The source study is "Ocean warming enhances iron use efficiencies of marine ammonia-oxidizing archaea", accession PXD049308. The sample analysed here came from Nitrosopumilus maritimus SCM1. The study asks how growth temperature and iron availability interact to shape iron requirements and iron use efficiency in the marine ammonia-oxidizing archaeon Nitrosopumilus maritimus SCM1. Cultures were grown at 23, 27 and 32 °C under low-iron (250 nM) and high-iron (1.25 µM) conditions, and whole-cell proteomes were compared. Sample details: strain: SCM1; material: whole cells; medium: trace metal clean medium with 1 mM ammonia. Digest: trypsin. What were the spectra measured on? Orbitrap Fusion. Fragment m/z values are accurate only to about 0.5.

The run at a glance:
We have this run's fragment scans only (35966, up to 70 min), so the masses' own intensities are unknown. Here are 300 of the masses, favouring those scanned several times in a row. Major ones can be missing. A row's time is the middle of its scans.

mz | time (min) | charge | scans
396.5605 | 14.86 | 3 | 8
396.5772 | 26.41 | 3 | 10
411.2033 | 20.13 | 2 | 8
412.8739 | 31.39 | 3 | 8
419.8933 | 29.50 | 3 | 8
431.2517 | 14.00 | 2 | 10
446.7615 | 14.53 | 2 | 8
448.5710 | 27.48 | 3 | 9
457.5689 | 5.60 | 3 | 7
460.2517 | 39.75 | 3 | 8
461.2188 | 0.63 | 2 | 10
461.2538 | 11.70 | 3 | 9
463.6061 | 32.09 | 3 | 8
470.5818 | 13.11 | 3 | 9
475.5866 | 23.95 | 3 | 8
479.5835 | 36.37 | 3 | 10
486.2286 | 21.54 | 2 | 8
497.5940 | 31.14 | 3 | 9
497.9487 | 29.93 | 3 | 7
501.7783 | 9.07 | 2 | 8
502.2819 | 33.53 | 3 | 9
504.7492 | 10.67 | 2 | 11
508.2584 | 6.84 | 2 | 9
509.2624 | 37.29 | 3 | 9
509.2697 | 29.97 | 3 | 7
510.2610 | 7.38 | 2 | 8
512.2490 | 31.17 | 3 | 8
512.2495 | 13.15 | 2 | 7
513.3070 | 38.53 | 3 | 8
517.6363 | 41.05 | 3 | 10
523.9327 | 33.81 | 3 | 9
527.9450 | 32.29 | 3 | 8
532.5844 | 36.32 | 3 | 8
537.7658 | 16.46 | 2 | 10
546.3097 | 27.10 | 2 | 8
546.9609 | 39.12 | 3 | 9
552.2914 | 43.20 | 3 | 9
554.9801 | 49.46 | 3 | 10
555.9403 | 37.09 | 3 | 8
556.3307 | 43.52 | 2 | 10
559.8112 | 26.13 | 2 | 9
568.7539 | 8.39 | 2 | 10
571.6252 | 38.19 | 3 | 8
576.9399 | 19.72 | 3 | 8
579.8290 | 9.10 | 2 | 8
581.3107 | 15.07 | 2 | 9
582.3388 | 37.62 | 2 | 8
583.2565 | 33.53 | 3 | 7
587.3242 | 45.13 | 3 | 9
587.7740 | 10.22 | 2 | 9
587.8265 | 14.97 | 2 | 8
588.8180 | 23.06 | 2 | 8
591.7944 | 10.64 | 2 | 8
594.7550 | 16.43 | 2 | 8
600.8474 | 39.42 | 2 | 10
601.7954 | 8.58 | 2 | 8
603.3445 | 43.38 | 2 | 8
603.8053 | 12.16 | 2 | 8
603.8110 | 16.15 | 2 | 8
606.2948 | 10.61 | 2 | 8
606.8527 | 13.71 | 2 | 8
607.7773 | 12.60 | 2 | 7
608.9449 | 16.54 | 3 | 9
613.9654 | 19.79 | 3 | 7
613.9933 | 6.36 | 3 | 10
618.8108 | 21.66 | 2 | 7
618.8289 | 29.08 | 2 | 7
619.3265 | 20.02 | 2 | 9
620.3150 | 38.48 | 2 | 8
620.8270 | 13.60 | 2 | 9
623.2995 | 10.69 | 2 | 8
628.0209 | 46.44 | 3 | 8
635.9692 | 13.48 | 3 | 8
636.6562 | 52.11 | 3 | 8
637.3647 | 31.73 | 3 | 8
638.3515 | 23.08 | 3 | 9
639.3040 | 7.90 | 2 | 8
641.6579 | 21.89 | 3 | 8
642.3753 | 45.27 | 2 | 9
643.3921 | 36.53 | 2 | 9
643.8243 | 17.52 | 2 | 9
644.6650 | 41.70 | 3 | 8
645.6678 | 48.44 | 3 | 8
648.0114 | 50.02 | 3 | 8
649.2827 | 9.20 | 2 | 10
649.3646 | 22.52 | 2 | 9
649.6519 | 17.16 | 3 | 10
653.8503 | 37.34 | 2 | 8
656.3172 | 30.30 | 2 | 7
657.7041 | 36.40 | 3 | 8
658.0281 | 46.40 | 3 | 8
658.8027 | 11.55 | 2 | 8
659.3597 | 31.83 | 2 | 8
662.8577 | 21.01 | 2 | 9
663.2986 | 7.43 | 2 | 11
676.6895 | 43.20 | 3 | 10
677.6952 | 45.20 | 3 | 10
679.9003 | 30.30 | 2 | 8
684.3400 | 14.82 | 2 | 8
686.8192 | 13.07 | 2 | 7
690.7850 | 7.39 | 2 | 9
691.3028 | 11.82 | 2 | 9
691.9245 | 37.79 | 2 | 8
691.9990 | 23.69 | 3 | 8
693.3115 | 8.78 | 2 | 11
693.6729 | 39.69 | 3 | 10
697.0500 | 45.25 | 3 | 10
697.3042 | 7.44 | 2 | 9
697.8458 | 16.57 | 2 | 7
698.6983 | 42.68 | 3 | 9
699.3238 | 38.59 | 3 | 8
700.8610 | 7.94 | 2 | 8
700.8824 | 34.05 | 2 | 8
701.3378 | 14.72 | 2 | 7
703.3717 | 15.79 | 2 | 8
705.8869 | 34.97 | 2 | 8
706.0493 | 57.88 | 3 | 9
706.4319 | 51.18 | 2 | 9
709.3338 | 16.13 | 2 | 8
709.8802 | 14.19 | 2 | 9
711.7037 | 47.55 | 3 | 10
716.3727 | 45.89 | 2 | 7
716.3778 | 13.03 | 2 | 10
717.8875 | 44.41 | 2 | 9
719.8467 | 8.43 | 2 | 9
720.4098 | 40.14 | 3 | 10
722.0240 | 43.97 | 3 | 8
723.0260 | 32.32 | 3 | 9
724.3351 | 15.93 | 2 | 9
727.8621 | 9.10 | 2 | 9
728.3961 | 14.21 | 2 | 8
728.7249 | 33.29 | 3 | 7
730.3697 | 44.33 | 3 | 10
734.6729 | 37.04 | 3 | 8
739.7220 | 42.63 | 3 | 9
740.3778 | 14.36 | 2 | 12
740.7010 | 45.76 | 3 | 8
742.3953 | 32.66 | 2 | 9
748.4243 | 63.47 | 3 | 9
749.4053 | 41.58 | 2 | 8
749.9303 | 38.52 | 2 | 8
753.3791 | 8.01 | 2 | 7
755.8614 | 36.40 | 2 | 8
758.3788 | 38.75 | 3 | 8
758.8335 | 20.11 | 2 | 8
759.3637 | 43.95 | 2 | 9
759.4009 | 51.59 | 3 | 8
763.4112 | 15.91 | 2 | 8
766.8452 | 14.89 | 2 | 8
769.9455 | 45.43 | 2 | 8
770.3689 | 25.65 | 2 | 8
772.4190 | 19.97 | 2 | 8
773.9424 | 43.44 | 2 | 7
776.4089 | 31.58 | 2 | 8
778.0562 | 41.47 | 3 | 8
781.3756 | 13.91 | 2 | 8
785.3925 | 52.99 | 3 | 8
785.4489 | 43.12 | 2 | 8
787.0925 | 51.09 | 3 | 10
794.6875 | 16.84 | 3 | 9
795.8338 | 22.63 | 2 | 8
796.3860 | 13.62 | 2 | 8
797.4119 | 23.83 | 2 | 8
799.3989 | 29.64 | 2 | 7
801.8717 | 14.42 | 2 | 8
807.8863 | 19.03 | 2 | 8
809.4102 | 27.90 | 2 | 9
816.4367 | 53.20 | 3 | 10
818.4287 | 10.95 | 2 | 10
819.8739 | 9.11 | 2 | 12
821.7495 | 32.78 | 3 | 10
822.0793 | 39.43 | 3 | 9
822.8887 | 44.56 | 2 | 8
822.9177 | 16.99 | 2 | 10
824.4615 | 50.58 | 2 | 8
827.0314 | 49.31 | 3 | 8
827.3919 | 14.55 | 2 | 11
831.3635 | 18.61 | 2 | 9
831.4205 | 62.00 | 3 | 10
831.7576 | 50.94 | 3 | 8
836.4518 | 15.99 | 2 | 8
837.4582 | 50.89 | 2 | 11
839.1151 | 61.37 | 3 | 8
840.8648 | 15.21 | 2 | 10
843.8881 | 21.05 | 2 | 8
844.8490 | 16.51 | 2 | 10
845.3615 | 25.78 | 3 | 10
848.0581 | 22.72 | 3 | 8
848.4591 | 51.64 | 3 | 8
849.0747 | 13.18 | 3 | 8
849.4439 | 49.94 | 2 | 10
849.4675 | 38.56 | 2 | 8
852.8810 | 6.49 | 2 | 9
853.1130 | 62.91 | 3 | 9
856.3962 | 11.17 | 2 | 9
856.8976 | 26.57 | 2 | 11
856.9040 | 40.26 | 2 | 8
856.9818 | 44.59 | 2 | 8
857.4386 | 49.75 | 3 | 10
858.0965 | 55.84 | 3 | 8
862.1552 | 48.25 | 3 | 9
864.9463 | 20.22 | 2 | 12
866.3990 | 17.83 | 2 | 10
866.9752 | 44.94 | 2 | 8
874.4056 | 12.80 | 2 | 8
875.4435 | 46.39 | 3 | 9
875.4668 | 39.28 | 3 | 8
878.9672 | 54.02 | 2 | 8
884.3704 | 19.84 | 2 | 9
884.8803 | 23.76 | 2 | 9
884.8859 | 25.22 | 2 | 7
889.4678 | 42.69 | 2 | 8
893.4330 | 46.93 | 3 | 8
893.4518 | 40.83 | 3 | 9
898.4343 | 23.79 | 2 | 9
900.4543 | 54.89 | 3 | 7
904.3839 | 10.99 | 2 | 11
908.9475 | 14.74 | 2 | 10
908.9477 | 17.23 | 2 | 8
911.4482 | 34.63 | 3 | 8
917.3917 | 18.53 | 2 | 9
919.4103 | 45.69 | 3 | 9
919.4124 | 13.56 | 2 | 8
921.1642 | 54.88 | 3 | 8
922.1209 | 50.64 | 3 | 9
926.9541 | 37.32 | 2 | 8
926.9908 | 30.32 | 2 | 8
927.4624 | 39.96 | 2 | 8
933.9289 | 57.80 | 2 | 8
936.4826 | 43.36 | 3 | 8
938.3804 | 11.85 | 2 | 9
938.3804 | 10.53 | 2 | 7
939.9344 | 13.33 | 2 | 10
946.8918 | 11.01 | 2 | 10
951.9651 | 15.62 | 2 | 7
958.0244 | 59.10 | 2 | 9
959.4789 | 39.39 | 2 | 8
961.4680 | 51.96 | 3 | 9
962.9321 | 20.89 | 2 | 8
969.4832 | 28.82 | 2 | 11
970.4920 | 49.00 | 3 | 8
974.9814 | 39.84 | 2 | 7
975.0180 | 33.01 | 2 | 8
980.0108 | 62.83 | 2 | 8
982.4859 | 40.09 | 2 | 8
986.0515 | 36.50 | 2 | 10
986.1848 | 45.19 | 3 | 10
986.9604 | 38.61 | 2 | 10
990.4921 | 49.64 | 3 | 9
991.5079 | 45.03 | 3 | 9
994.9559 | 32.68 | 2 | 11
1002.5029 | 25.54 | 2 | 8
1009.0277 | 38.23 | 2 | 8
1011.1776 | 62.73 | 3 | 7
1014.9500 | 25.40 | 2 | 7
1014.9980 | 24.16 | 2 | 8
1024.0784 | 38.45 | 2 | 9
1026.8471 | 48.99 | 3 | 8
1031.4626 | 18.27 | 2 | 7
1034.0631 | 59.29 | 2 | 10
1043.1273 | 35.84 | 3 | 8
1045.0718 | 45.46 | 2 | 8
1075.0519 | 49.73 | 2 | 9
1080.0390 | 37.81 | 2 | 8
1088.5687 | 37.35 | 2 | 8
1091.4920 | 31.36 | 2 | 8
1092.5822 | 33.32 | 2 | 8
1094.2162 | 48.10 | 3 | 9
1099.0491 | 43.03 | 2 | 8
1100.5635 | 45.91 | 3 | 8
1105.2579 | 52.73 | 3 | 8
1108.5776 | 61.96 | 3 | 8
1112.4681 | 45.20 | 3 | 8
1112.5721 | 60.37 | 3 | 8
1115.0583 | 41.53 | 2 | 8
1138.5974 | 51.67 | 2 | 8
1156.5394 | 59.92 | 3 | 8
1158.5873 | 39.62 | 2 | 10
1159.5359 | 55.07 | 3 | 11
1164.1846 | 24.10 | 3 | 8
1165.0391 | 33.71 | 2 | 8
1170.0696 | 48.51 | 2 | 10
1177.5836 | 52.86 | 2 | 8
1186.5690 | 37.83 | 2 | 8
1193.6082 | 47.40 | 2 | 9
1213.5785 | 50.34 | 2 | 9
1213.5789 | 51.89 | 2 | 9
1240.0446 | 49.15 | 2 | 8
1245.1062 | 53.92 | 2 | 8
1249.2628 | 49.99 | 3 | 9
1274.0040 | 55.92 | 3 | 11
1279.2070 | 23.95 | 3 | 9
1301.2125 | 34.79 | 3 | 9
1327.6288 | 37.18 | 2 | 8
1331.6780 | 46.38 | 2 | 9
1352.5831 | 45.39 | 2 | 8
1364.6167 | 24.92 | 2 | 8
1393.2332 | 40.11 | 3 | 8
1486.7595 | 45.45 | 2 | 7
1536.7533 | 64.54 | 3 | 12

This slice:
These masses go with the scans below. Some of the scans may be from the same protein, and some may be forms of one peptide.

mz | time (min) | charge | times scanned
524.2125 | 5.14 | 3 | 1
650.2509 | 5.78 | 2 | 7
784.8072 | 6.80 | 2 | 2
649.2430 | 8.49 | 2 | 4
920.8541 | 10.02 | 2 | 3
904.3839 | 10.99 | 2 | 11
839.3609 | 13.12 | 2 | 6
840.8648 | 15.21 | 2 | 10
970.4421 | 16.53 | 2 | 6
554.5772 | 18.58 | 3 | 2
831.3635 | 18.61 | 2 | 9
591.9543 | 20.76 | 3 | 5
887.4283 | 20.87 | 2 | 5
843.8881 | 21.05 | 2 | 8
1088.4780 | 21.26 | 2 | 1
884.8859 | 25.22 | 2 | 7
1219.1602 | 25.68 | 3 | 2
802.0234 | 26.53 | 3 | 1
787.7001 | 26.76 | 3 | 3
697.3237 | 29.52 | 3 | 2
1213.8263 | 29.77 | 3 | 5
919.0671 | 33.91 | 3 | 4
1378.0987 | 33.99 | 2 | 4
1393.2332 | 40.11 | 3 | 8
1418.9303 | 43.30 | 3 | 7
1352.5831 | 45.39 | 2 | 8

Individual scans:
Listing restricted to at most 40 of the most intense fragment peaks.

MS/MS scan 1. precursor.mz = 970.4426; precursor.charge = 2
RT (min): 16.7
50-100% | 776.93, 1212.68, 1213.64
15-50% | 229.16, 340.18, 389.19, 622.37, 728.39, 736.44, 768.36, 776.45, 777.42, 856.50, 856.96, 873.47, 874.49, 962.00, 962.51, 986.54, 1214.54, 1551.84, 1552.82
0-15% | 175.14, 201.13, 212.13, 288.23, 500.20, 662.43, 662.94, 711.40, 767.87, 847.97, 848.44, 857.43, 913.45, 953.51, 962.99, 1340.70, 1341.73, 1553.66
Ions assigned:
y1: 175.14
a2: 201.13
b2-NH3: 212.13
b2: 229.16
b3: 389.19
y5: 622.37
b6-NH3: 711.40
b6: 728.39
y6: 736.44
y13(2+): 776.45
y14(2+) or y7-NH3: 856.50
y7: 873.47
y7 isotope: 874.49
y8: 986.54
y10: 1212.68
y10 isotope: 1213.64
y11: 1340.70
y13: 1551.84
Leading candidate: DLC(cam)PNQPEIHNGFQDR [very strong, 99%]
Protein: AAA ATPase containing von Willebrand factor type A (VWA) domain (Nmar_1528, A9A4X0)

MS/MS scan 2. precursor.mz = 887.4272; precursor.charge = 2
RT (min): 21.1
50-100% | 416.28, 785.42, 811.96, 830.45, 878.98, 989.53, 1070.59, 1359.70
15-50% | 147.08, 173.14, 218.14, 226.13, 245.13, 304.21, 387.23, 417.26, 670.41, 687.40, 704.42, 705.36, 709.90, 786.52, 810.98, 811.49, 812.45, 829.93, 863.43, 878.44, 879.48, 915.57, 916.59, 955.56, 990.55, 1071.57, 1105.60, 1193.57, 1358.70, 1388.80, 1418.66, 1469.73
Ions assigned:
y1: 147.08
y2: 218.14
b3: 387.23
y4: 416.28
y4 isotope: 417.26
b6: 670.41
y6-NH3: 687.40
y6: 704.42
b7: 785.42
b7 isotope: 786.52
y15(2+): 829.93
parent-H2O(2+): 878.44
y8-NH3: 915.57
b9: 955.56
y9: 989.53
y9 isotope: 990.55
b10: 1070.59
b10 isotope: 1071.57
b12: 1358.70
Leading candidate: DRDGIIDGLDQC(cam)PTAK [very strong, 99%]
Protein: AAA ATPase containing von Willebrand factor type A (VWA) domain (Nmar_1528, A9A4X0)

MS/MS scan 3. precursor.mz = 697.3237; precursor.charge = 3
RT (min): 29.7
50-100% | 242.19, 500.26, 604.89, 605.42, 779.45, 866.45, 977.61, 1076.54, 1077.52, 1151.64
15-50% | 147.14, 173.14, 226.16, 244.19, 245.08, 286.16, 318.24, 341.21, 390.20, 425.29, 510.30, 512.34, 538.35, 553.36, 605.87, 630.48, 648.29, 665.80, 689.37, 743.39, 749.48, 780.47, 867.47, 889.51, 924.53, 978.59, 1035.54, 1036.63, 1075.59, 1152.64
Ions assigned:
b2: 173.14
a3: 244.19
a4: 341.21
b6-NH3 or y9(2+): 538.35
y4: 553.36
y6: 779.45
y6 isotope: 780.47
y7: 866.45
y7 isotope: 867.47
y9: 1076.54
y9 isotope: 1077.52
Leading candidate: DGVPDAIDAC(cam)PLSPETYNR [strong, 90%]
Protein: AAA ATPase containing von Willebrand factor type A (VWA) domain (Nmar_1528, A9A4X0)

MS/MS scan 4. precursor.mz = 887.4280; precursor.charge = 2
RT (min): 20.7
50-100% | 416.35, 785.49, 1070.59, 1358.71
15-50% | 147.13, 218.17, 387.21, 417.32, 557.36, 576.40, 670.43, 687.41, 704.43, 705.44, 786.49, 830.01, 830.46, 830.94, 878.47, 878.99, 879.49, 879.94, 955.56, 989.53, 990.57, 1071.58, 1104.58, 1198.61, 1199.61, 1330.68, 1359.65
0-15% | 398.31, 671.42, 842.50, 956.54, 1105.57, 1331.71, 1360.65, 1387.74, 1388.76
Same precursor as scan 2 and at about the same time. The peaks in common include that scan's b10, b12, y1, y2, y4, y6, y9 and y15(2+).
Ions assigned:
y1: 147.13
y2: 218.17
b3: 387.21
y4-H2O: 398.31
y4: 416.35
y4 isotope: 417.32
b5: 557.36
y5: 576.40
b6: 670.43
b6 isotope: 671.42
y6-NH3: 687.41
y6: 704.43
y6 isotope: 705.44
b7: 785.49
b7 isotope: 786.49
y15(2+): 830.01
b8: 842.50
parent-H2O(2+): 878.47
b9: 955.56
b9 isotope: 956.54
y9: 989.53
y9 isotope: 990.57
b10: 1070.59
b10 isotope: 1071.58
y10: 1104.58
y10 isotope: 1105.57
b11: 1198.61
y12: 1330.68
y12 isotope: 1331.71
b12: 1358.71
b12 isotope: 1359.65
y13: 1387.74
Leading candidate: DRDGIIDGLDQC(cam)PTAK [very strong, 99%]
Protein: AAA ATPase containing von Willebrand factor type A (VWA) domain (Nmar_1528, A9A4X0)

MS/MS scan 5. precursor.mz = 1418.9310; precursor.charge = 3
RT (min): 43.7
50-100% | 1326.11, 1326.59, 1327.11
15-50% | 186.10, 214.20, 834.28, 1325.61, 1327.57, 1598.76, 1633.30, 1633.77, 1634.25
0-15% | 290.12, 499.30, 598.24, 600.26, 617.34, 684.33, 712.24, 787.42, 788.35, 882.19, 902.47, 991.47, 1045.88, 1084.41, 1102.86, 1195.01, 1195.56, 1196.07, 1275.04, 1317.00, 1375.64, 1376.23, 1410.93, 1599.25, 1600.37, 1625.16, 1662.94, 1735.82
Ions assigned:
y4: 499.30
b6-H2O: 598.24
b7-NH3: 712.24
y6: 787.42
y7: 902.47
b19(2+): 1084.41
y18(2+): 1102.86
y21(2+): 1325.61
y35(3+): 1376.23
Leading candidate: EDNEGAIDGC(cam)PSNFVPWYDEDYDGIEDHIDQC(cam)PNLR [weak, 60%]
Protein: AAA ATPase containing von Willebrand factor type A (VWA) domain (Nmar_1528, A9A4X0), if the peptide is right

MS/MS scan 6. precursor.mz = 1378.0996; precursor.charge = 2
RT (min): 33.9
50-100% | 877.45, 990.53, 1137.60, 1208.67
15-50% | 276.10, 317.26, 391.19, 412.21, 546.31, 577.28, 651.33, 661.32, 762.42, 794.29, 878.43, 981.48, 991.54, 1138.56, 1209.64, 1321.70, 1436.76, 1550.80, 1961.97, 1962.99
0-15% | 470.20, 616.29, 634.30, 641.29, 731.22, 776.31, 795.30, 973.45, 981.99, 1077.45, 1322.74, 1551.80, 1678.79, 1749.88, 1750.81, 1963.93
Ions assigned:
b2: 276.10
y3: 317.26
b3: 391.19
y5: 546.31
b5: 577.28
b6-H2O: 616.29
b6: 634.30
y6: 661.32
y7: 762.42
b7-H2O: 776.31
b7: 794.29
b7 isotope: 795.30
y8: 877.45
y8 isotope: 878.43
y9-NH3: 973.45
y18(2+): 981.48
y9: 990.53
y9 isotope: 991.54
b10: 1077.45
y10: 1137.60
y10 isotope: 1138.56
y11: 1208.67
y11 isotope: 1209.64
y12: 1321.70
y12 isotope: 1322.74
y13: 1436.76
y14: 1550.80
y14 isotope: 1551.80
y15: 1678.79
y16: 1749.88
y16 isotope: 1750.81
y18: 1961.97
y18 isotope: 1962.99
Leading candidate: FQDADGC(cam)PDAQNDLAFIDTDNDGIK [very strong, 99%]
Protein: AAA ATPase containing von Willebrand factor type A (VWA) domain (Nmar_1528, A9A4X0)

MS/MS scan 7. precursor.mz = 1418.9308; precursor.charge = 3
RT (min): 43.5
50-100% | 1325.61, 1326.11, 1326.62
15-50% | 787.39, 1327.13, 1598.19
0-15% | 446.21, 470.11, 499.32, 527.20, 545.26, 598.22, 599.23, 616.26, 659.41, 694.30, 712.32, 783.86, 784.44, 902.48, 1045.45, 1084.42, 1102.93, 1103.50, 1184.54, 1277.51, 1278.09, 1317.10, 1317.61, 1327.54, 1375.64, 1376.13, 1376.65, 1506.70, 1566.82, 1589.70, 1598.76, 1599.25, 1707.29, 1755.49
Ions assigned:
b4-H2O: 470.11
y4: 499.32
b5-H2O: 527.20
b5: 545.26
b6-H2O: 598.22
b6-NH3: 599.23
b6: 616.26
y5: 659.41
b7-NH3: 712.32
y6: 787.39
y7: 902.48
y17(2+): 1045.45
y21(2+): 1325.61
y35(3+): 1376.13
b14: 1506.70
y13: 1566.82
y26(2+): 1598.19
Leading candidate: EDNEGAIDGC(cam)PSNFVPWYDEDYDGIEDHIDQC(cam)PNLR [strong, 90%]
Protein: AAA ATPase containing von Willebrand factor type A (VWA) domain (Nmar_1528, A9A4X0)

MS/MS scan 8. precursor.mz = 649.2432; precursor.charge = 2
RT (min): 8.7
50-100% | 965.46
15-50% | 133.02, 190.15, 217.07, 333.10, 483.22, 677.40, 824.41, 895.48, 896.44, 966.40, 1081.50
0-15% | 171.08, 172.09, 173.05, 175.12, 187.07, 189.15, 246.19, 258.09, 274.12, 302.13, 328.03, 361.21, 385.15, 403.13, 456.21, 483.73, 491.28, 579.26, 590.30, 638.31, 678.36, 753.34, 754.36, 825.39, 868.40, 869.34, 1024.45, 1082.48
Ions assigned:
b2: 173.05
y1: 175.12
b3: 333.10
y9(2+): 483.22
y5: 491.28
y6: 638.31
y7: 753.34
y7 isotope: 754.36
y8: 868.40
y8 isotope: 869.34
y9: 965.46
y9 isotope: 966.40
Leading candidate: DGC(cam)PDDFGSGDR [very strong, 99%]
Protein: AAA ATPase containing von Willebrand factor type A (VWA) domain (Nmar_1528, A9A4X0)

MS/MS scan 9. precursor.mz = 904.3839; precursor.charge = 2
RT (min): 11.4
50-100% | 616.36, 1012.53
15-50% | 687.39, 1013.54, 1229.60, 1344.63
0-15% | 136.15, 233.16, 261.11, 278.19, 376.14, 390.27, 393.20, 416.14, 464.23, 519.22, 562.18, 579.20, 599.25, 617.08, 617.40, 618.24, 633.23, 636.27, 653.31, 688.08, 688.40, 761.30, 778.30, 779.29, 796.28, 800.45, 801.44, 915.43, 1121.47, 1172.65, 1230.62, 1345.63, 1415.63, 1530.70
Ions assigned:
b2-NH3: 261.11
b2: 278.19
b3-NH3: 376.14
y3: 390.27
b3: 393.20
b4: 464.23
y4: 519.22
b5-NH3: 562.18
b5: 579.20
y5-NH3: 599.25
y5: 616.36
b6: 636.27
y6: 687.39
b7-H2O: 778.30
b7-NH3: 779.29
b7: 796.28
y7: 800.45
y7 isotope: 801.44
y8: 915.43
y9: 1012.53
y9 isotope: 1013.54
b10: 1121.47
y10: 1172.65
y11: 1229.60
y11 isotope: 1230.62
y12: 1344.63
y12 isotope: 1345.63
y13: 1415.63
y14: 1530.70
Leading candidate: YNDADGC(cam)PDIAPEQSR [very strong, 99%]
Protein: AAA ATPase containing von Willebrand factor type A (VWA) domain (Nmar_1528, A9A4X0)

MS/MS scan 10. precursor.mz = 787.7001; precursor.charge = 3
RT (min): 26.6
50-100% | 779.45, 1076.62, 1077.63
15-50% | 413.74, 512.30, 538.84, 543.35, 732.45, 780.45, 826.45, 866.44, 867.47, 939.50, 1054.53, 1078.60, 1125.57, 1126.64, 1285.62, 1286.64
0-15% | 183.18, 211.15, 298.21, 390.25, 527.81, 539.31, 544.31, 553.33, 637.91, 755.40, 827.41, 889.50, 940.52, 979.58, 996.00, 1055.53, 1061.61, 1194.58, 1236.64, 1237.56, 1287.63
Compared with scan 3, the neutral mass is about 271.13 Da heavier. Shared peaks include scan 3's y4, y6, y7 and y9.
Ions assigned:
y6(2+): 390.25
b8(2+): 413.74
b10(2+): 527.81
y9(2+): 538.84
b5: 543.35
b5 isotope: 544.31
y4: 553.33
b7: 755.40
y6: 779.45
y6 isotope: 780.45
b8: 826.45
b8 isotope: 827.41
y7: 866.44
y7 isotope: 867.47
b9: 939.50
b9 isotope: 940.52
y8: 979.58
b10: 1054.53
b10 isotope: 1055.53
y9: 1076.62
y9 isotope: 1077.63
b11: 1125.57
b11 isotope: 1126.64
y10: 1236.64
y10 isotope: 1237.56
b12: 1285.62
b12 isotope: 1286.64
Leading candidate: DRDGVPDAIDAC(cam)PLSPETYNR [very strong, 99%]
Protein: AAA ATPase containing von Willebrand factor type A (VWA) domain (Nmar_1528, A9A4X0)

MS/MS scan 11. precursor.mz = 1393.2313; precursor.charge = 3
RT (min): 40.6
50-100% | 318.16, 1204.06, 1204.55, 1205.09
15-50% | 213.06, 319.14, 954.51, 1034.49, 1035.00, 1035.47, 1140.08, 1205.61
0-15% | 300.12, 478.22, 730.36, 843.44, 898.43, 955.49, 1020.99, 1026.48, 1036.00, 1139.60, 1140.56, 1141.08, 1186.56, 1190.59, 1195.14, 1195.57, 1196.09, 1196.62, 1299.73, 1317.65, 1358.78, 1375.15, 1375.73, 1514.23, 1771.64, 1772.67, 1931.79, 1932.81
Ions assigned:
y3-H2O: 300.12
y3: 318.16
y4: 478.22
b6: 730.36
b7: 843.44
b16(2+): 954.51
b17(2+): 1034.49
b19(2+): 1139.60
b10: 1186.56
b20-H2O(2+): 1195.14
b20(2+): 1204.55
b11: 1299.73
y16: 1771.64
y16 isotope: 1772.67
Leading candidate: YKHDADLDDIINEHDLC(cam)PLEPEDYDGDNDTDGC(cam)PDS [strong, 90%]
Protein: AAA ATPase containing von Willebrand factor type A (VWA) domain (Nmar_1528, A9A4X0)

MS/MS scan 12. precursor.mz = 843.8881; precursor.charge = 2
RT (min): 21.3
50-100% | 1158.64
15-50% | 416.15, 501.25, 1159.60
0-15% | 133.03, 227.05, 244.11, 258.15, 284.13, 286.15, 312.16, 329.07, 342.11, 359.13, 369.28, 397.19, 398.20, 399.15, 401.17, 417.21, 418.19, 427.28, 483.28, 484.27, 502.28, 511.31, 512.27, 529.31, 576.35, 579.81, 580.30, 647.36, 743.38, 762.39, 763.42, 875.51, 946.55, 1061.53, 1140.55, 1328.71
Ions assigned:
b2-NH3: 227.05
b2: 244.11
b3-NH3: 342.11
b3: 359.13
b4-H2O: 398.20
b4-NH3: 399.15
b4: 416.15
b4 isotope: 417.21
a5: 501.25
b5-H2O: 511.31
b5-NH3: 512.27
b5: 529.31
y5: 576.35
y11(2+): 579.81
y6: 647.36
y7: 762.39
y7 isotope: 763.42
y8: 875.51
y9: 946.55
y10: 1061.53
y11-H2O: 1140.55
y11: 1158.64
y11 isotope: 1159.60
y13: 1328.71
Leading candidate: DQDGIPDAIDAC(cam)PTAK [very strong, 99%]
Protein: AAA ATPase containing von Willebrand factor type A (VWA) domain (Nmar_1528, A9A4X0)

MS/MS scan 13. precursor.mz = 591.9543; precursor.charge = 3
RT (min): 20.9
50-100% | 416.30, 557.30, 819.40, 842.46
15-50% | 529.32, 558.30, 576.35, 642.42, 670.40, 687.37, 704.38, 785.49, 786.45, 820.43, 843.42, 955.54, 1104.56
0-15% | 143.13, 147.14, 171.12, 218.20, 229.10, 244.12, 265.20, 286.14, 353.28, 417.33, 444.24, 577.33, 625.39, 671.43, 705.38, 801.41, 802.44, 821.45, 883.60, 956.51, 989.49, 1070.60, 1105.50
The same neutral mass as scan 4, in a different charge state and at about the same time. Recurring here: scan 4's b10, y1, y2, y4, y5, y6, y9 and y10.
Ions assigned:
y1: 147.14
y2: 218.20
a2: 244.12
y4: 416.30
y4 isotope: 417.33
b4: 444.24
a5: 529.32
b5: 557.30
y5: 576.35
y5 isotope: 577.33
a6: 642.42
b6: 670.40
b6 isotope: 671.43
y6-NH3: 687.37
y6: 704.38
y6 isotope: 705.38
b7: 785.49
b7 isotope: 786.45
y7-H2O: 801.41
y7-NH3: 802.44
y7: 819.40
y7 isotope: 820.43
b8: 842.46
b8 isotope: 843.42
b9: 955.54
b9 isotope: 956.51
y9: 989.49
b10: 1070.60
y10: 1104.56
y10 isotope: 1105.50
Leading candidate: DRDGIIDGLDQC(cam)PTAK [very strong, 99%]
Protein: AAA ATPase containing von Willebrand factor type A (VWA) domain (Nmar_1528, A9A4X0)

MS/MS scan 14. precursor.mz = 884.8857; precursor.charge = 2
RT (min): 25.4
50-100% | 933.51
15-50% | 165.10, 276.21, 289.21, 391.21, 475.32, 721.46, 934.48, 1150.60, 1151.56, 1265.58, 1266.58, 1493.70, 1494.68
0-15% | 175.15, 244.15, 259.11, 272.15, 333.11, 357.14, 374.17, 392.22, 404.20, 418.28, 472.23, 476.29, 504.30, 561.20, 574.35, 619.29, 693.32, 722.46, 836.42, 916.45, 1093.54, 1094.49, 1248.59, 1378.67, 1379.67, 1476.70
Ions assigned:
y1: 175.15
b2-NH3: 259.11
y2-NH3: 272.15
b2: 276.21
y2: 289.21
b3-NH3: 374.17
b3: 391.21
b3 isotope: 392.22
y3: 404.20
y4: 475.32
b4: 504.30
y5: 574.35
b5: 619.29
y6: 721.46
y6 isotope: 722.46
y7 or b7: 836.42
y8: 933.51
y8 isotope: 934.48
y9: 1093.54
y9 isotope: 1094.49
y10: 1150.60
y10 isotope: 1151.56
y11-NH3: 1248.59
y11: 1265.58
y11 isotope: 1266.58
y12: 1378.67
y12 isotope: 1379.67
y13-NH3: 1476.70
y13: 1493.70
y13 isotope: 1494.68
Leading candidate: FQDLDGC(cam)PDFVADNR [very strong, 99%]
Protein: AAA ATPase containing von Willebrand factor type A (VWA) domain (Nmar_1528, A9A4X0)

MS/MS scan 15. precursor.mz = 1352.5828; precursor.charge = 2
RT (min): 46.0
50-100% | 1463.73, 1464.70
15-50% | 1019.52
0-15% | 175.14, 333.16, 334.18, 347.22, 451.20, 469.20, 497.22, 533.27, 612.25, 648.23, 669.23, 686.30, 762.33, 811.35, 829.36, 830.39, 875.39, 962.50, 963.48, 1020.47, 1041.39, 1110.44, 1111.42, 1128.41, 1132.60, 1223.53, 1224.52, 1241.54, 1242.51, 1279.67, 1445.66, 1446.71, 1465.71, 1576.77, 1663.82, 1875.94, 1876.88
Ions assigned:
y1: 175.14
b3: 334.18
y3: 347.22
a4: 469.20
b4: 497.22
y5: 533.27
b5: 612.25
y6: 648.23
b6: 669.23
y7: 762.33
b7-H2O: 811.35
b7: 829.36
b7 isotope: 830.39
y8: 875.39
y9: 962.50
y9 isotope: 963.48
y10: 1019.52
y10 isotope: 1020.47
b9: 1041.39
b10-H2O: 1110.44
b10: 1128.41
y11: 1132.60
b11-H2O: 1223.53
b11: 1241.54
b11 isotope: 1242.51
y12: 1279.67
y14-H2O: 1445.66
y14: 1463.73
y14 isotope: 1464.70
y15: 1576.77
y16: 1663.82
y18: 1875.94
y18 isotope: 1876.88
Leading candidate: FADYDGC(cam)PDSIPSFIGSLNDADGDR [very strong, 99%]
Protein: AAA ATPase containing von Willebrand factor type A (VWA) domain (Nmar_1528, A9A4X0)

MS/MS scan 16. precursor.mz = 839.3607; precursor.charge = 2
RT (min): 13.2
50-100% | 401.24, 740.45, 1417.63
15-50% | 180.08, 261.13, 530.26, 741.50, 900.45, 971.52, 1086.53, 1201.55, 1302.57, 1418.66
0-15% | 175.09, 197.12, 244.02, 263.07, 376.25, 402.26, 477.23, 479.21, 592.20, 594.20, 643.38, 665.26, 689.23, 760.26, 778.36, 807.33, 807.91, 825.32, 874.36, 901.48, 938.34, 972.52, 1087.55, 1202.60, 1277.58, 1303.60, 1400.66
Ions assigned:
y1: 175.09
b2: 261.13
b3: 376.25
y3: 401.24
y3 isotope: 402.26
b4: 477.23
y4: 530.26
b5: 592.20
y5: 643.38
b6-H2O: 689.23
y6: 740.45
y6 isotope: 741.50
b7-H2O: 760.26
b7: 778.36
y7: 900.45
y7 isotope: 901.48
b8: 938.34
y8: 971.52
y8 isotope: 972.52
y9: 1086.53
y9 isotope: 1087.55
y10: 1201.55
y10 isotope: 1202.60
b11: 1277.58
y11: 1302.57
y11 isotope: 1303.60
y12-NH3: 1400.66
y12: 1417.63
y12 isotope: 1418.66
Leading candidate: IM(ox)DTDDAC(cam)PLEPER [very strong, 99%]
Protein: AAA ATPase containing von Willebrand factor type A (VWA) domain (Nmar_1528, A9A4X0)

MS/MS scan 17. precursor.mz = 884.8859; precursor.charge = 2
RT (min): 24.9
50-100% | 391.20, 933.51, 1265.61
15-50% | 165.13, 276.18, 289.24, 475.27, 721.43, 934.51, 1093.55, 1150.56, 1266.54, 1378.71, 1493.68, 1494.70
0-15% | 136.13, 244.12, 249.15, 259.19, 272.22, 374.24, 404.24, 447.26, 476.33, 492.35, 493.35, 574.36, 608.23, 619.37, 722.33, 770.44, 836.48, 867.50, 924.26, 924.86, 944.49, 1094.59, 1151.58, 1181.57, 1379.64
The same precursor as scan 14 and at about the same time. Recurring here: that scan's y5, y6, y8, y9, y10, y11, y12 and y13.
Ions assigned:
b2-NH3: 259.19
y2-NH3: 272.22
b2: 276.18
y2: 289.24
b3-NH3: 374.24
b3: 391.20
y3: 404.24
y4: 475.27
y5: 574.36
b5: 619.37
y6: 721.43
y6 isotope: 722.33
y7: 836.48
y8: 933.51
y8 isotope: 934.51
y9: 1093.55
y9 isotope: 1094.59
y10: 1150.56
y10 isotope: 1151.58
y11: 1265.61
y11 isotope: 1266.54
y12: 1378.71
y12 isotope: 1379.64
y13: 1493.68
y13 isotope: 1494.70
Leading candidate: FQDLDGC(cam)PDFVADNR [very strong, 99%]
Protein: AAA ATPase containing von Willebrand factor type A (VWA) domain (Nmar_1528, A9A4X0)

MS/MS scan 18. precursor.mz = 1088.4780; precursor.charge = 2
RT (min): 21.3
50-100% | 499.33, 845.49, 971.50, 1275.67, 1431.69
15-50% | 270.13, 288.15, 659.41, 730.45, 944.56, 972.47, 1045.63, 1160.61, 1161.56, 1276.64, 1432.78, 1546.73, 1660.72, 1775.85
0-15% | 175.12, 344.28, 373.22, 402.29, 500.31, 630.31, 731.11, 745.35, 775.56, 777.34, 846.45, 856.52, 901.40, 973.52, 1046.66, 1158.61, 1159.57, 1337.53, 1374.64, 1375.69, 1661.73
Ions assigned:
y1: 175.12
b3-H2O: 270.13
b3: 288.15
a4: 373.22
y3: 402.29
y4: 499.33
y4 isotope: 500.31
b6: 630.31
y5: 659.41
y6: 730.45
b7: 745.35
y7: 845.49
y7 isotope: 846.45
b9: 901.40
y8: 944.56
y9: 1045.63
y9 isotope: 1046.66
y10: 1160.61
y10 isotope: 1161.56
y11: 1275.67
y11 isotope: 1276.64
y12: 1374.64
y12 isotope: 1375.69
y13: 1431.69
y13 isotope: 1432.78
y14: 1546.73
y15 or b16-NH3: 1660.72
y16: 1775.85
Leading candidate: ATDLDNDGVDDTVDAC(cam)PNLR [very strong, 98%]
Protein: AAA ATPase containing von Willebrand factor type A (VWA) domain (Nmar_1528, A9A4X0)

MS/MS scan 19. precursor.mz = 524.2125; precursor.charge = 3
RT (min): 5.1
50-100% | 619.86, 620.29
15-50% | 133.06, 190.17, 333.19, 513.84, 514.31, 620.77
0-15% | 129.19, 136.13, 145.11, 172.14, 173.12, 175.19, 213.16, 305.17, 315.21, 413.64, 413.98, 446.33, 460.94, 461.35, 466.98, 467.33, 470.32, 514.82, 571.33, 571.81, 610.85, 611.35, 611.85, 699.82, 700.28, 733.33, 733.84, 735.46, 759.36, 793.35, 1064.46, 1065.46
Ions assigned:
Y immonium: 136.13
a2: 145.11
y1: 175.19
a3: 305.17
b3-H2O: 315.21
b3: 333.19
y11(3+): 413.64
y3: 446.33
y8(2+): 470.32
y9(2+): 513.84
y10(2+): 571.33
y11-H2O(2+): 610.85
y11(2+): 619.86
y12(2+): 699.82
y7-NH3: 759.36
Leading candidate: DGC(cam)PDSYGTGDRDR [very strong, 99%]
Protein: AAA ATPase containing von Willebrand factor type A (VWA) domain (Nmar_1528, A9A4X0)

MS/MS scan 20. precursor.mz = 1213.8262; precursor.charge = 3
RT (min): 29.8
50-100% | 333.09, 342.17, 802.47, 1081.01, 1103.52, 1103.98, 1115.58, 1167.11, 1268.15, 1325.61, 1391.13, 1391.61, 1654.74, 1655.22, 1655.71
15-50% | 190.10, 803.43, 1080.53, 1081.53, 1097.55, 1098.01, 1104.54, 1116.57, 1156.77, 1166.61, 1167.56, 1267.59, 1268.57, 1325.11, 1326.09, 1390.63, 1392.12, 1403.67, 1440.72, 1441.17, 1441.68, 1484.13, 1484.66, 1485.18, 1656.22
Ions assigned:
b3: 333.09
y6: 802.47
y6 isotope: 803.43
y18(2+): 1080.53
y9-H2O or y29-H2O(3+): 1097.55
y29(3+): 1103.52
y9: 1115.58
y9 isotope: 1116.57
y30(3+): 1156.77
y20(2+): 1166.61
y22(2+): 1267.59
y23(2+): 1325.11
y24(2+): 1390.63
y11: 1403.67
Leading candidate: DGC(cam)PDESVMDSDGDGIRDSLDQC(cam)PSEPETWNR [strong, 90%]
Protein: AAA ATPase containing von Willebrand factor type A (VWA) domain (Nmar_1528, A9A4X0)

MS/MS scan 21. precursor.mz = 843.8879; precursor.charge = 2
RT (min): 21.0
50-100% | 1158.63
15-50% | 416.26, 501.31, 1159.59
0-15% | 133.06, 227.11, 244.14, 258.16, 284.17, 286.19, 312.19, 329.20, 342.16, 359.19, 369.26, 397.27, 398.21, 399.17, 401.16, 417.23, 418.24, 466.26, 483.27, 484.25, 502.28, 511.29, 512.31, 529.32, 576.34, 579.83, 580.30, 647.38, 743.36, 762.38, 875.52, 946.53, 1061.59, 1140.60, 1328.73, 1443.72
The same precursor as scan 12 and at about the same time. Recurring here: that scan's y6, y7, y8, y9, y10, y11, y11(2+) and y13.
Ions assigned:
b2-NH3: 227.11
b2: 244.14
b3-NH3: 342.16
b3: 359.19
b4-H2O: 398.21
b4-NH3: 399.17
y4 or b4: 416.26
a5: 501.31
b5-H2O: 511.29
b5-NH3: 512.31
b5: 529.32
y5: 576.34
y11(2+): 579.83
y6: 647.38
y7: 762.38
y8: 875.52
y9: 946.53
y10: 1061.59
y11-H2O: 1140.60
y11: 1158.63
y11 isotope: 1159.59
y13: 1328.73
y14: 1443.72
Leading candidate: DQDGIPDAIDAC(cam)PTAK [very strong, 99%]
Protein: AAA ATPase containing von Willebrand factor type A (VWA) domain (Nmar_1528, A9A4X0)

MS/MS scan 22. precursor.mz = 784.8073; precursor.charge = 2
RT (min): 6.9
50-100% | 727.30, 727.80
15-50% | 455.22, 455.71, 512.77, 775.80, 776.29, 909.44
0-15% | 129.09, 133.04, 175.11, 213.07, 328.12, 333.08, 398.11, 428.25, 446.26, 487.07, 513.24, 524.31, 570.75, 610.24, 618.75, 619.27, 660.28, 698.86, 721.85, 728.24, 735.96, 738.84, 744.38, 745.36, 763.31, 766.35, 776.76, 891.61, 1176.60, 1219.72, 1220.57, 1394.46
Against scan 8, the neutral mass is about 271.13 Da heavier. The peaks in common include that scan's b3 and y1. Shifted by that mass, divided by the ion's charge: scan 8's y6 to 909.44 (y8 here), y9(2+) to 618.75 (y11(2+) here).
Ions assigned:
y1: 175.11
b3: 333.08
y3-H2O: 428.25
y3: 446.26
y8(2+): 455.22
y9(2+): 512.77
y11(2+): 618.75
b6: 660.28
y12(2+): 698.86
y13(2+): 727.30
y7-H2O: 744.38
y7-NH3: 745.36
parent-H2O(2+): 775.80
y8: 909.44
b13: 1394.46
Leading candidate: DGC(cam)PDDFGSGDRDR [very strong, 99%]
Protein: AAA ATPase containing von Willebrand factor type A (VWA) domain (Nmar_1528, A9A4X0)

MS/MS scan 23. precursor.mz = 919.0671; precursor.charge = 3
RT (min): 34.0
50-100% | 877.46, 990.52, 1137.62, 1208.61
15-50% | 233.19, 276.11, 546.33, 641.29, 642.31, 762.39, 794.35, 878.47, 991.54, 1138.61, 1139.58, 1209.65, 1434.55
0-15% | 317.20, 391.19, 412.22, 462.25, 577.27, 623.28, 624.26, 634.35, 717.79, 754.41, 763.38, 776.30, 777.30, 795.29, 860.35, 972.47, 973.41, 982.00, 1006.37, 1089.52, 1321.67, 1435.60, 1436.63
The same neutral mass as scan 6, at another charge and at about the same time. Recurring here: scan 6's y3, y5, y7, y8, y9, y10, y11 and y12.
Ions assigned:
b2: 276.11
y3: 317.20
b3: 391.19
b4: 462.25
y5: 546.33
b5: 577.27
b6: 634.35
b13(2+): 717.79
y7: 762.39
y7 isotope: 763.38
b7-H2O or y14(2+): 776.30
b7: 794.35
b7 isotope: 795.29
y8-NH3: 860.35
y8: 877.46
y8 isotope: 878.47
y9-H2O or y18-H2O(2+): 972.47
y9: 990.52
y9 isotope: 991.54
b9: 1006.37
y10: 1137.62
y10 isotope: 1138.61
y11: 1208.61
y11 isotope: 1209.65
y12: 1321.67
b13: 1434.55
b13 isotope: 1435.60
Leading candidate: FQDADGC(cam)PDAQNDLAFIDTDNDGIK [very strong, 99%]
Protein: AAA ATPase containing von Willebrand factor type A (VWA) domain (Nmar_1528, A9A4X0)

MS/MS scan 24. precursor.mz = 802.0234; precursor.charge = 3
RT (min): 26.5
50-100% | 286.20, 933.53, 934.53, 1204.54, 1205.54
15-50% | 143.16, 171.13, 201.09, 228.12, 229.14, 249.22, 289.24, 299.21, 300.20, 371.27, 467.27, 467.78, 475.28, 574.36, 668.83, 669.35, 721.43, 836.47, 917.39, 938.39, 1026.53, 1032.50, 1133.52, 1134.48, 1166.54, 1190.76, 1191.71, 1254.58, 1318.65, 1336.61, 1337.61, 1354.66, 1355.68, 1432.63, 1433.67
Compared with scan 17, the neutral mass is about 635.29 Da heavier. Shared peaks include scan 17's y2, y4, y5, y6, y7 and y8. Moved by the same mass: that scan's b3 to 1026.53 (b8 here), b5 to 1254.58 (b10 here).
Ions assigned:
y2: 289.24
y8(2+): 467.27
y4: 475.28
y5: 574.36
y6: 721.43
y7: 836.47
y8: 933.53
y8 isotope: 934.53
b8: 1026.53
b10: 1254.58
Leading candidate: ETYNKFQDLDGC(cam)PDFVADNR [strong, 90%]
Protein: AAA ATPase containing von Willebrand factor type A (VWA) domain (Nmar_1528, A9A4X0)

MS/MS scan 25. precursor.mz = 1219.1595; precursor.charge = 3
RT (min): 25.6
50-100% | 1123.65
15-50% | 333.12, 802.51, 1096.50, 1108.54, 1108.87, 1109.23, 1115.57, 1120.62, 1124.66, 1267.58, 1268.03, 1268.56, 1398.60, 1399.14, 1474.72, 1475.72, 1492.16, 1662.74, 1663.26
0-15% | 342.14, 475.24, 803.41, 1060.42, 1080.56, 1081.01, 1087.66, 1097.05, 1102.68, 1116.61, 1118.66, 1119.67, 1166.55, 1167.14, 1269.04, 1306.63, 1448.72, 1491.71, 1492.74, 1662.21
Relative to scan 20, this peptide measures about 16.00 Da heavier. The peaks in common include that scan's b3, y6, y9, y18(2+), y20(2+) and y22(2+). Shifted by that mass, divided by the ion's charge: that scan's y24(2+) to 1398.60, y29(3+) to 1108.87.
Ions assigned:
b3: 333.12
y3: 475.24
y6: 802.51
y6 isotope: 803.41
b20-H2O(2+): 1060.42
y18(2+): 1080.56
y29(3+): 1108.87
y9: 1115.57
y9 isotope: 1116.61
y20(2+): 1166.55
y22(2+): 1268.03
y24(2+): 1398.60
y26(2+): 1491.71
y29(2+): 1662.21
Leading candidate: DGC(cam)PDESVM(ox)DSDGDGIRDSLDQC(cam)PSEPETWNR [strong, 90%]
Protein: AAA ATPase containing von Willebrand factor type A (VWA) domain (Nmar_1528, A9A4X0)

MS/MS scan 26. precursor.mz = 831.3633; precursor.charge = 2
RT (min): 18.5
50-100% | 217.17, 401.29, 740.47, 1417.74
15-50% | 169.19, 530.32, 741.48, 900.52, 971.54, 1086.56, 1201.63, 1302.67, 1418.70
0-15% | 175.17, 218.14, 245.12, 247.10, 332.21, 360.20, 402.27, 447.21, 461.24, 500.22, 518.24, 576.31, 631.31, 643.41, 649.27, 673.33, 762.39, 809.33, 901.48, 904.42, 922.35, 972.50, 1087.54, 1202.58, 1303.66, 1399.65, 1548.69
Compared with scan 16, the neutral mass is about 15.99 Da lighter. Recurring here: that scan's y5, y6, y7, y8, y9, y10, y11 and y12. Shifted by that mass: that scan's b2 to 245.12, b3 to 360.20, b4 to 461.24, b5 to 576.31, b7 to 762.39.
Ions assigned:
y1: 175.17
a2: 217.17
b2: 245.12
a3: 332.21
b3: 360.20
y3: 401.29
y3 isotope: 402.27
b4: 461.24
y4: 530.32
b5: 576.31
y5: 643.41
b6-H2O: 673.33
y6: 740.47
y6 isotope: 741.48
b7: 762.39
y7: 900.52
y7 isotope: 901.48
b8-H2O: 904.42
b8: 922.35
y8: 971.54
y8 isotope: 972.50
y9: 1086.56
y9 isotope: 1087.54
y10: 1201.63
y10 isotope: 1202.58
y11: 1302.67
y11 isotope: 1303.66
y12-H2O: 1399.65
y12: 1417.74
y12 isotope: 1418.70
y13: 1548.69
Leading candidate: IMDTDDAC(cam)PLEPER [very strong, 99%]
Protein: AAA ATPase containing von Willebrand factor type A (VWA) domain (Nmar_1528, A9A4X0)

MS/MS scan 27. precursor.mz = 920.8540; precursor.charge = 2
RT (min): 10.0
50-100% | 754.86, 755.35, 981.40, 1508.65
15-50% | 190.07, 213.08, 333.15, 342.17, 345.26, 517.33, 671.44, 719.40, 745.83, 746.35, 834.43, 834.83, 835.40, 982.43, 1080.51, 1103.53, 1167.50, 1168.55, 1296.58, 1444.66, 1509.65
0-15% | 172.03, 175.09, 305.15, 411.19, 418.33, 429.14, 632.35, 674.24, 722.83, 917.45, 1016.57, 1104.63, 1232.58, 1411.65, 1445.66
Ions assigned:
y1: 175.09
a3: 305.15
b3: 333.15
y3: 345.26
y5: 517.33
y6: 632.35
b6: 674.24
y7: 719.40
y14-H2O(2+): 745.83
y14(2+): 754.86
y8: 834.43
y15(2+): 834.83
y9: 981.40
y9 isotope: 982.43
y10: 1080.51
y11: 1167.50
y11 isotope: 1168.55
y12: 1296.58
y13: 1411.65
y14: 1508.65
y14 isotope: 1509.65
Leading candidate: DGC(cam)PDESVM(ox)DSDGDGIR [very strong, 99%]
Protein: AAA ATPase containing von Willebrand factor type A (VWA) domain (Nmar_1528, A9A4X0)

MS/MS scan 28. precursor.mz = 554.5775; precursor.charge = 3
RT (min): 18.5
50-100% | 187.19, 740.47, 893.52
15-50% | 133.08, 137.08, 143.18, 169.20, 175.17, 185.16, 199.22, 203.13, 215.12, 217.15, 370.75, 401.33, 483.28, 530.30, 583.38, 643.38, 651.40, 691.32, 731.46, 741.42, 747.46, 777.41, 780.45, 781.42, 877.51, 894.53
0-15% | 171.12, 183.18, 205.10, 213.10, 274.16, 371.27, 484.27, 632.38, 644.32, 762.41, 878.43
The same neutral mass as scan 26, in a different charge state and at about the same time. The peaks in common include scan 26's b7, y1, y3, y4, y5 and y6.
Ions assigned:
y1: 175.17
a2: 217.15
y6(2+): 370.75
y3: 401.33
y4: 530.30
y5: 643.38
b6: 691.32
y6: 740.47
y6 isotope: 741.42
b7: 762.41
Leading candidate: IMDTDDAC(cam)PLEPER [very strong, 99%]
Protein: AAA ATPase containing von Willebrand factor type A (VWA) domain (Nmar_1528, A9A4X0)

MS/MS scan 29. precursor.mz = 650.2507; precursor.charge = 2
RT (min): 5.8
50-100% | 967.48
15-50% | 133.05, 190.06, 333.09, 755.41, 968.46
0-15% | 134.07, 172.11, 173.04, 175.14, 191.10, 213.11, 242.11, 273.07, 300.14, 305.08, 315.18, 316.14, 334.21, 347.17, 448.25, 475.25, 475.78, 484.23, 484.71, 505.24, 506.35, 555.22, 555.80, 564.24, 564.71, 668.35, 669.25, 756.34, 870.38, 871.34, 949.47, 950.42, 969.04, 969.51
Against scan 19, the neutral mass is about 271.13 Da lighter. Shared peaks include scan 19's b3 and y1. Moved by the same mass, divided by the ion's charge: that scan's y11(2+) to 484.23 (y9(2+) here), y12(2+) to 564.24 (y10(2+) here).
Ions assigned:
b2: 173.04
y1: 175.14
a3: 305.08
b3-H2O: 315.18
b3: 333.09
y3: 347.17
y4: 448.25
y9-H2O(2+): 475.25
y9(2+): 484.23
y5: 505.24
y5 isotope: 506.35
y10-H2O(2+): 555.22
y10(2+): 564.24
y6: 668.35
y6 isotope: 669.25
y7: 755.41
y7 isotope: 756.34
y8: 870.38
y8 isotope: 871.34
y9-H2O: 949.47
y9: 967.48
y9 isotope: 968.46
Leading candidate: DGC(cam)PDSYGTGDR [very strong, 99%]
Protein: AAA ATPase containing von Willebrand factor type A (VWA) domain (Nmar_1528, A9A4X0)

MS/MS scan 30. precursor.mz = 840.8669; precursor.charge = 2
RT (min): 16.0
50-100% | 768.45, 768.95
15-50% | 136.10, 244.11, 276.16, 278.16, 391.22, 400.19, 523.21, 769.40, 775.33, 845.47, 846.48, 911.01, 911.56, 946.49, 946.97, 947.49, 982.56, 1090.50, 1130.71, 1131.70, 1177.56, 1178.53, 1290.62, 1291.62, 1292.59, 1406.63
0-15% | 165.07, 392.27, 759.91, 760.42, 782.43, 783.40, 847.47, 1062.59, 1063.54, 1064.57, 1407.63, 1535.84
Ions assigned:
y2-NH3: 244.11
b2: 276.16
b3: 391.22
y8: 845.47
y10: 1062.59
y11: 1177.56
y12: 1290.62
Leading candidate: FQDLDGC(cam)PDSVADNK [strong, 90%]
Protein: AAA ATPase containing von Willebrand factor type A (VWA) domain (Nmar_1528, A9A4X0)

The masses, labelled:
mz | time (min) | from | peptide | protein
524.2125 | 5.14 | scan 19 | DGC(cam)PDSYGTGDRDR | AAA ATPase containing von Willebrand factor type A (VWA) domain (A9A4X0)
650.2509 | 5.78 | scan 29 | DGC(cam)PDSYGTGDR | AAA ATPase containing von Willebrand factor type A (VWA) domain (A9A4X0)
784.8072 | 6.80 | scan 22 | DGC(cam)PDDFGSGDRDR | AAA ATPase containing von Willebrand factor type A (VWA) domain (A9A4X0)
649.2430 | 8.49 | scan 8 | DGC(cam)PDDFGSGDR | AAA ATPase containing von Willebrand factor type A (VWA) domain (A9A4X0)
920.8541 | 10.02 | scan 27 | DGC(cam)PDESVM(ox)DSDGDGIR | AAA ATPase containing von Willebrand factor type A (VWA) domain (A9A4X0)
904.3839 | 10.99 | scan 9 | YNDADGC(cam)PDIAPEQSR | AAA ATPase containing von Willebrand factor type A (VWA) domain (A9A4X0)
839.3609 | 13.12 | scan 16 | IM(ox)DTDDAC(cam)PLEPER | AAA ATPase containing von Willebrand factor type A (VWA) domain (A9A4X0)
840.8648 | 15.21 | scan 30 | FQDLDGC(cam)PDSVADNK | AAA ATPase containing von Willebrand factor type A (VWA) domain (A9A4X0)
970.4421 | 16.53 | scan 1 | DLC(cam)PNQPEIHNGFQDR | AAA ATPase containing von Willebrand factor type A (VWA) domain (A9A4X0)
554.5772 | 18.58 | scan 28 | IMDTDDAC(cam)PLEPER | AAA ATPase containing von Willebrand factor type A (VWA) domain (A9A4X0)
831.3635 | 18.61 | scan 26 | IMDTDDAC(cam)PLEPER | AAA ATPase containing von Willebrand factor type A (VWA) domain (A9A4X0)
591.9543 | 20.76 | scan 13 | DRDGIIDGLDQC(cam)PTAK | AAA ATPase containing von Willebrand factor type A (VWA) domain (A9A4X0)
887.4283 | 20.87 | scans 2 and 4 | DRDGIIDGLDQC(cam)PTAK | AAA ATPase containing von Willebrand factor type A (VWA) domain (A9A4X0)
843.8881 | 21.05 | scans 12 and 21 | DQDGIPDAIDAC(cam)PTAK | AAA ATPase containing von Willebrand factor type A (VWA) domain (A9A4X0)
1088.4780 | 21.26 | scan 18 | ATDLDNDGVDDTVDAC(cam)PNLR | AAA ATPase containing von Willebrand factor type A (VWA) domain (A9A4X0)
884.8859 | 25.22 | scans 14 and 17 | FQDLDGC(cam)PDFVADNR | AAA ATPase containing von Willebrand factor type A (VWA) domain (A9A4X0)
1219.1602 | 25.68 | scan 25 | DGC(cam)PDESVM(ox)DSDGDGIRDSLDQC(cam)PSEPETWNR | AAA ATPase containing von Willebrand factor type A (VWA) domain (A9A4X0)
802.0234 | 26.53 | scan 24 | ETYNKFQDLDGC(cam)PDFVADNR | AAA ATPase containing von Willebrand factor type A (VWA) domain (A9A4X0)
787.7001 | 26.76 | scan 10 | DRDGVPDAIDAC(cam)PLSPETYNR | AAA ATPase containing von Willebrand factor type A (VWA) domain (A9A4X0)
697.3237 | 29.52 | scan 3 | DGVPDAIDAC(cam)PLSPETYNR | AAA ATPase containing von Willebrand factor type A (VWA) domain (A9A4X0)
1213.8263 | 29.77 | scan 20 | DGC(cam)PDESVMDSDGDGIRDSLDQC(cam)PSEPETWNR | AAA ATPase containing von Willebrand factor type A (VWA) domain (A9A4X0)
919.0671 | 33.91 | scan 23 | FQDADGC(cam)PDAQNDLAFIDTDNDGIK | AAA ATPase containing von Willebrand factor type A (VWA) domain (A9A4X0)
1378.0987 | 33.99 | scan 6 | FQDADGC(cam)PDAQNDLAFIDTDNDGIK | AAA ATPase containing von Willebrand factor type A (VWA) domain (A9A4X0)
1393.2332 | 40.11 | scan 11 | YKHDADLDDIINEHDLC(cam)PLEPEDYDGDNDTDGC(cam)PDS | AAA ATPase containing von Willebrand factor type A (VWA) domain (A9A4X0)
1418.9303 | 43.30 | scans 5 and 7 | EDNEGAIDGC(cam)PSNFVPWYDEDYDGIEDHIDQC(cam)PNLR | AAA ATPase containing von Willebrand factor type A (VWA) domain (A9A4X0)
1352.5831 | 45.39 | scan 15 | FADYDGC(cam)PDSIPSFIGSLNDADGDR | AAA ATPase containing von Willebrand factor type A (VWA) domain (A9A4X0)

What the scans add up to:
- Scans 1, 2, 3, 4, 6, 7, 8, 9, 10, 11, 12, 13, 14, 15, 16, 17, 18, 19, 20, 21, 22, 23, 24, 25, 26, 27, 28, 29 and 30: 21 peptides of AAA ATPase containing von Willebrand factor type A (VWA) domain (Nmar_1528, A9A4X0). These scans cover residues 9-64, 117-174, 230-268, 307-326, 341-384, 434-465, 543-557, 601-616 and 741-792 of its 792 residues. Scan 5 may belong here too.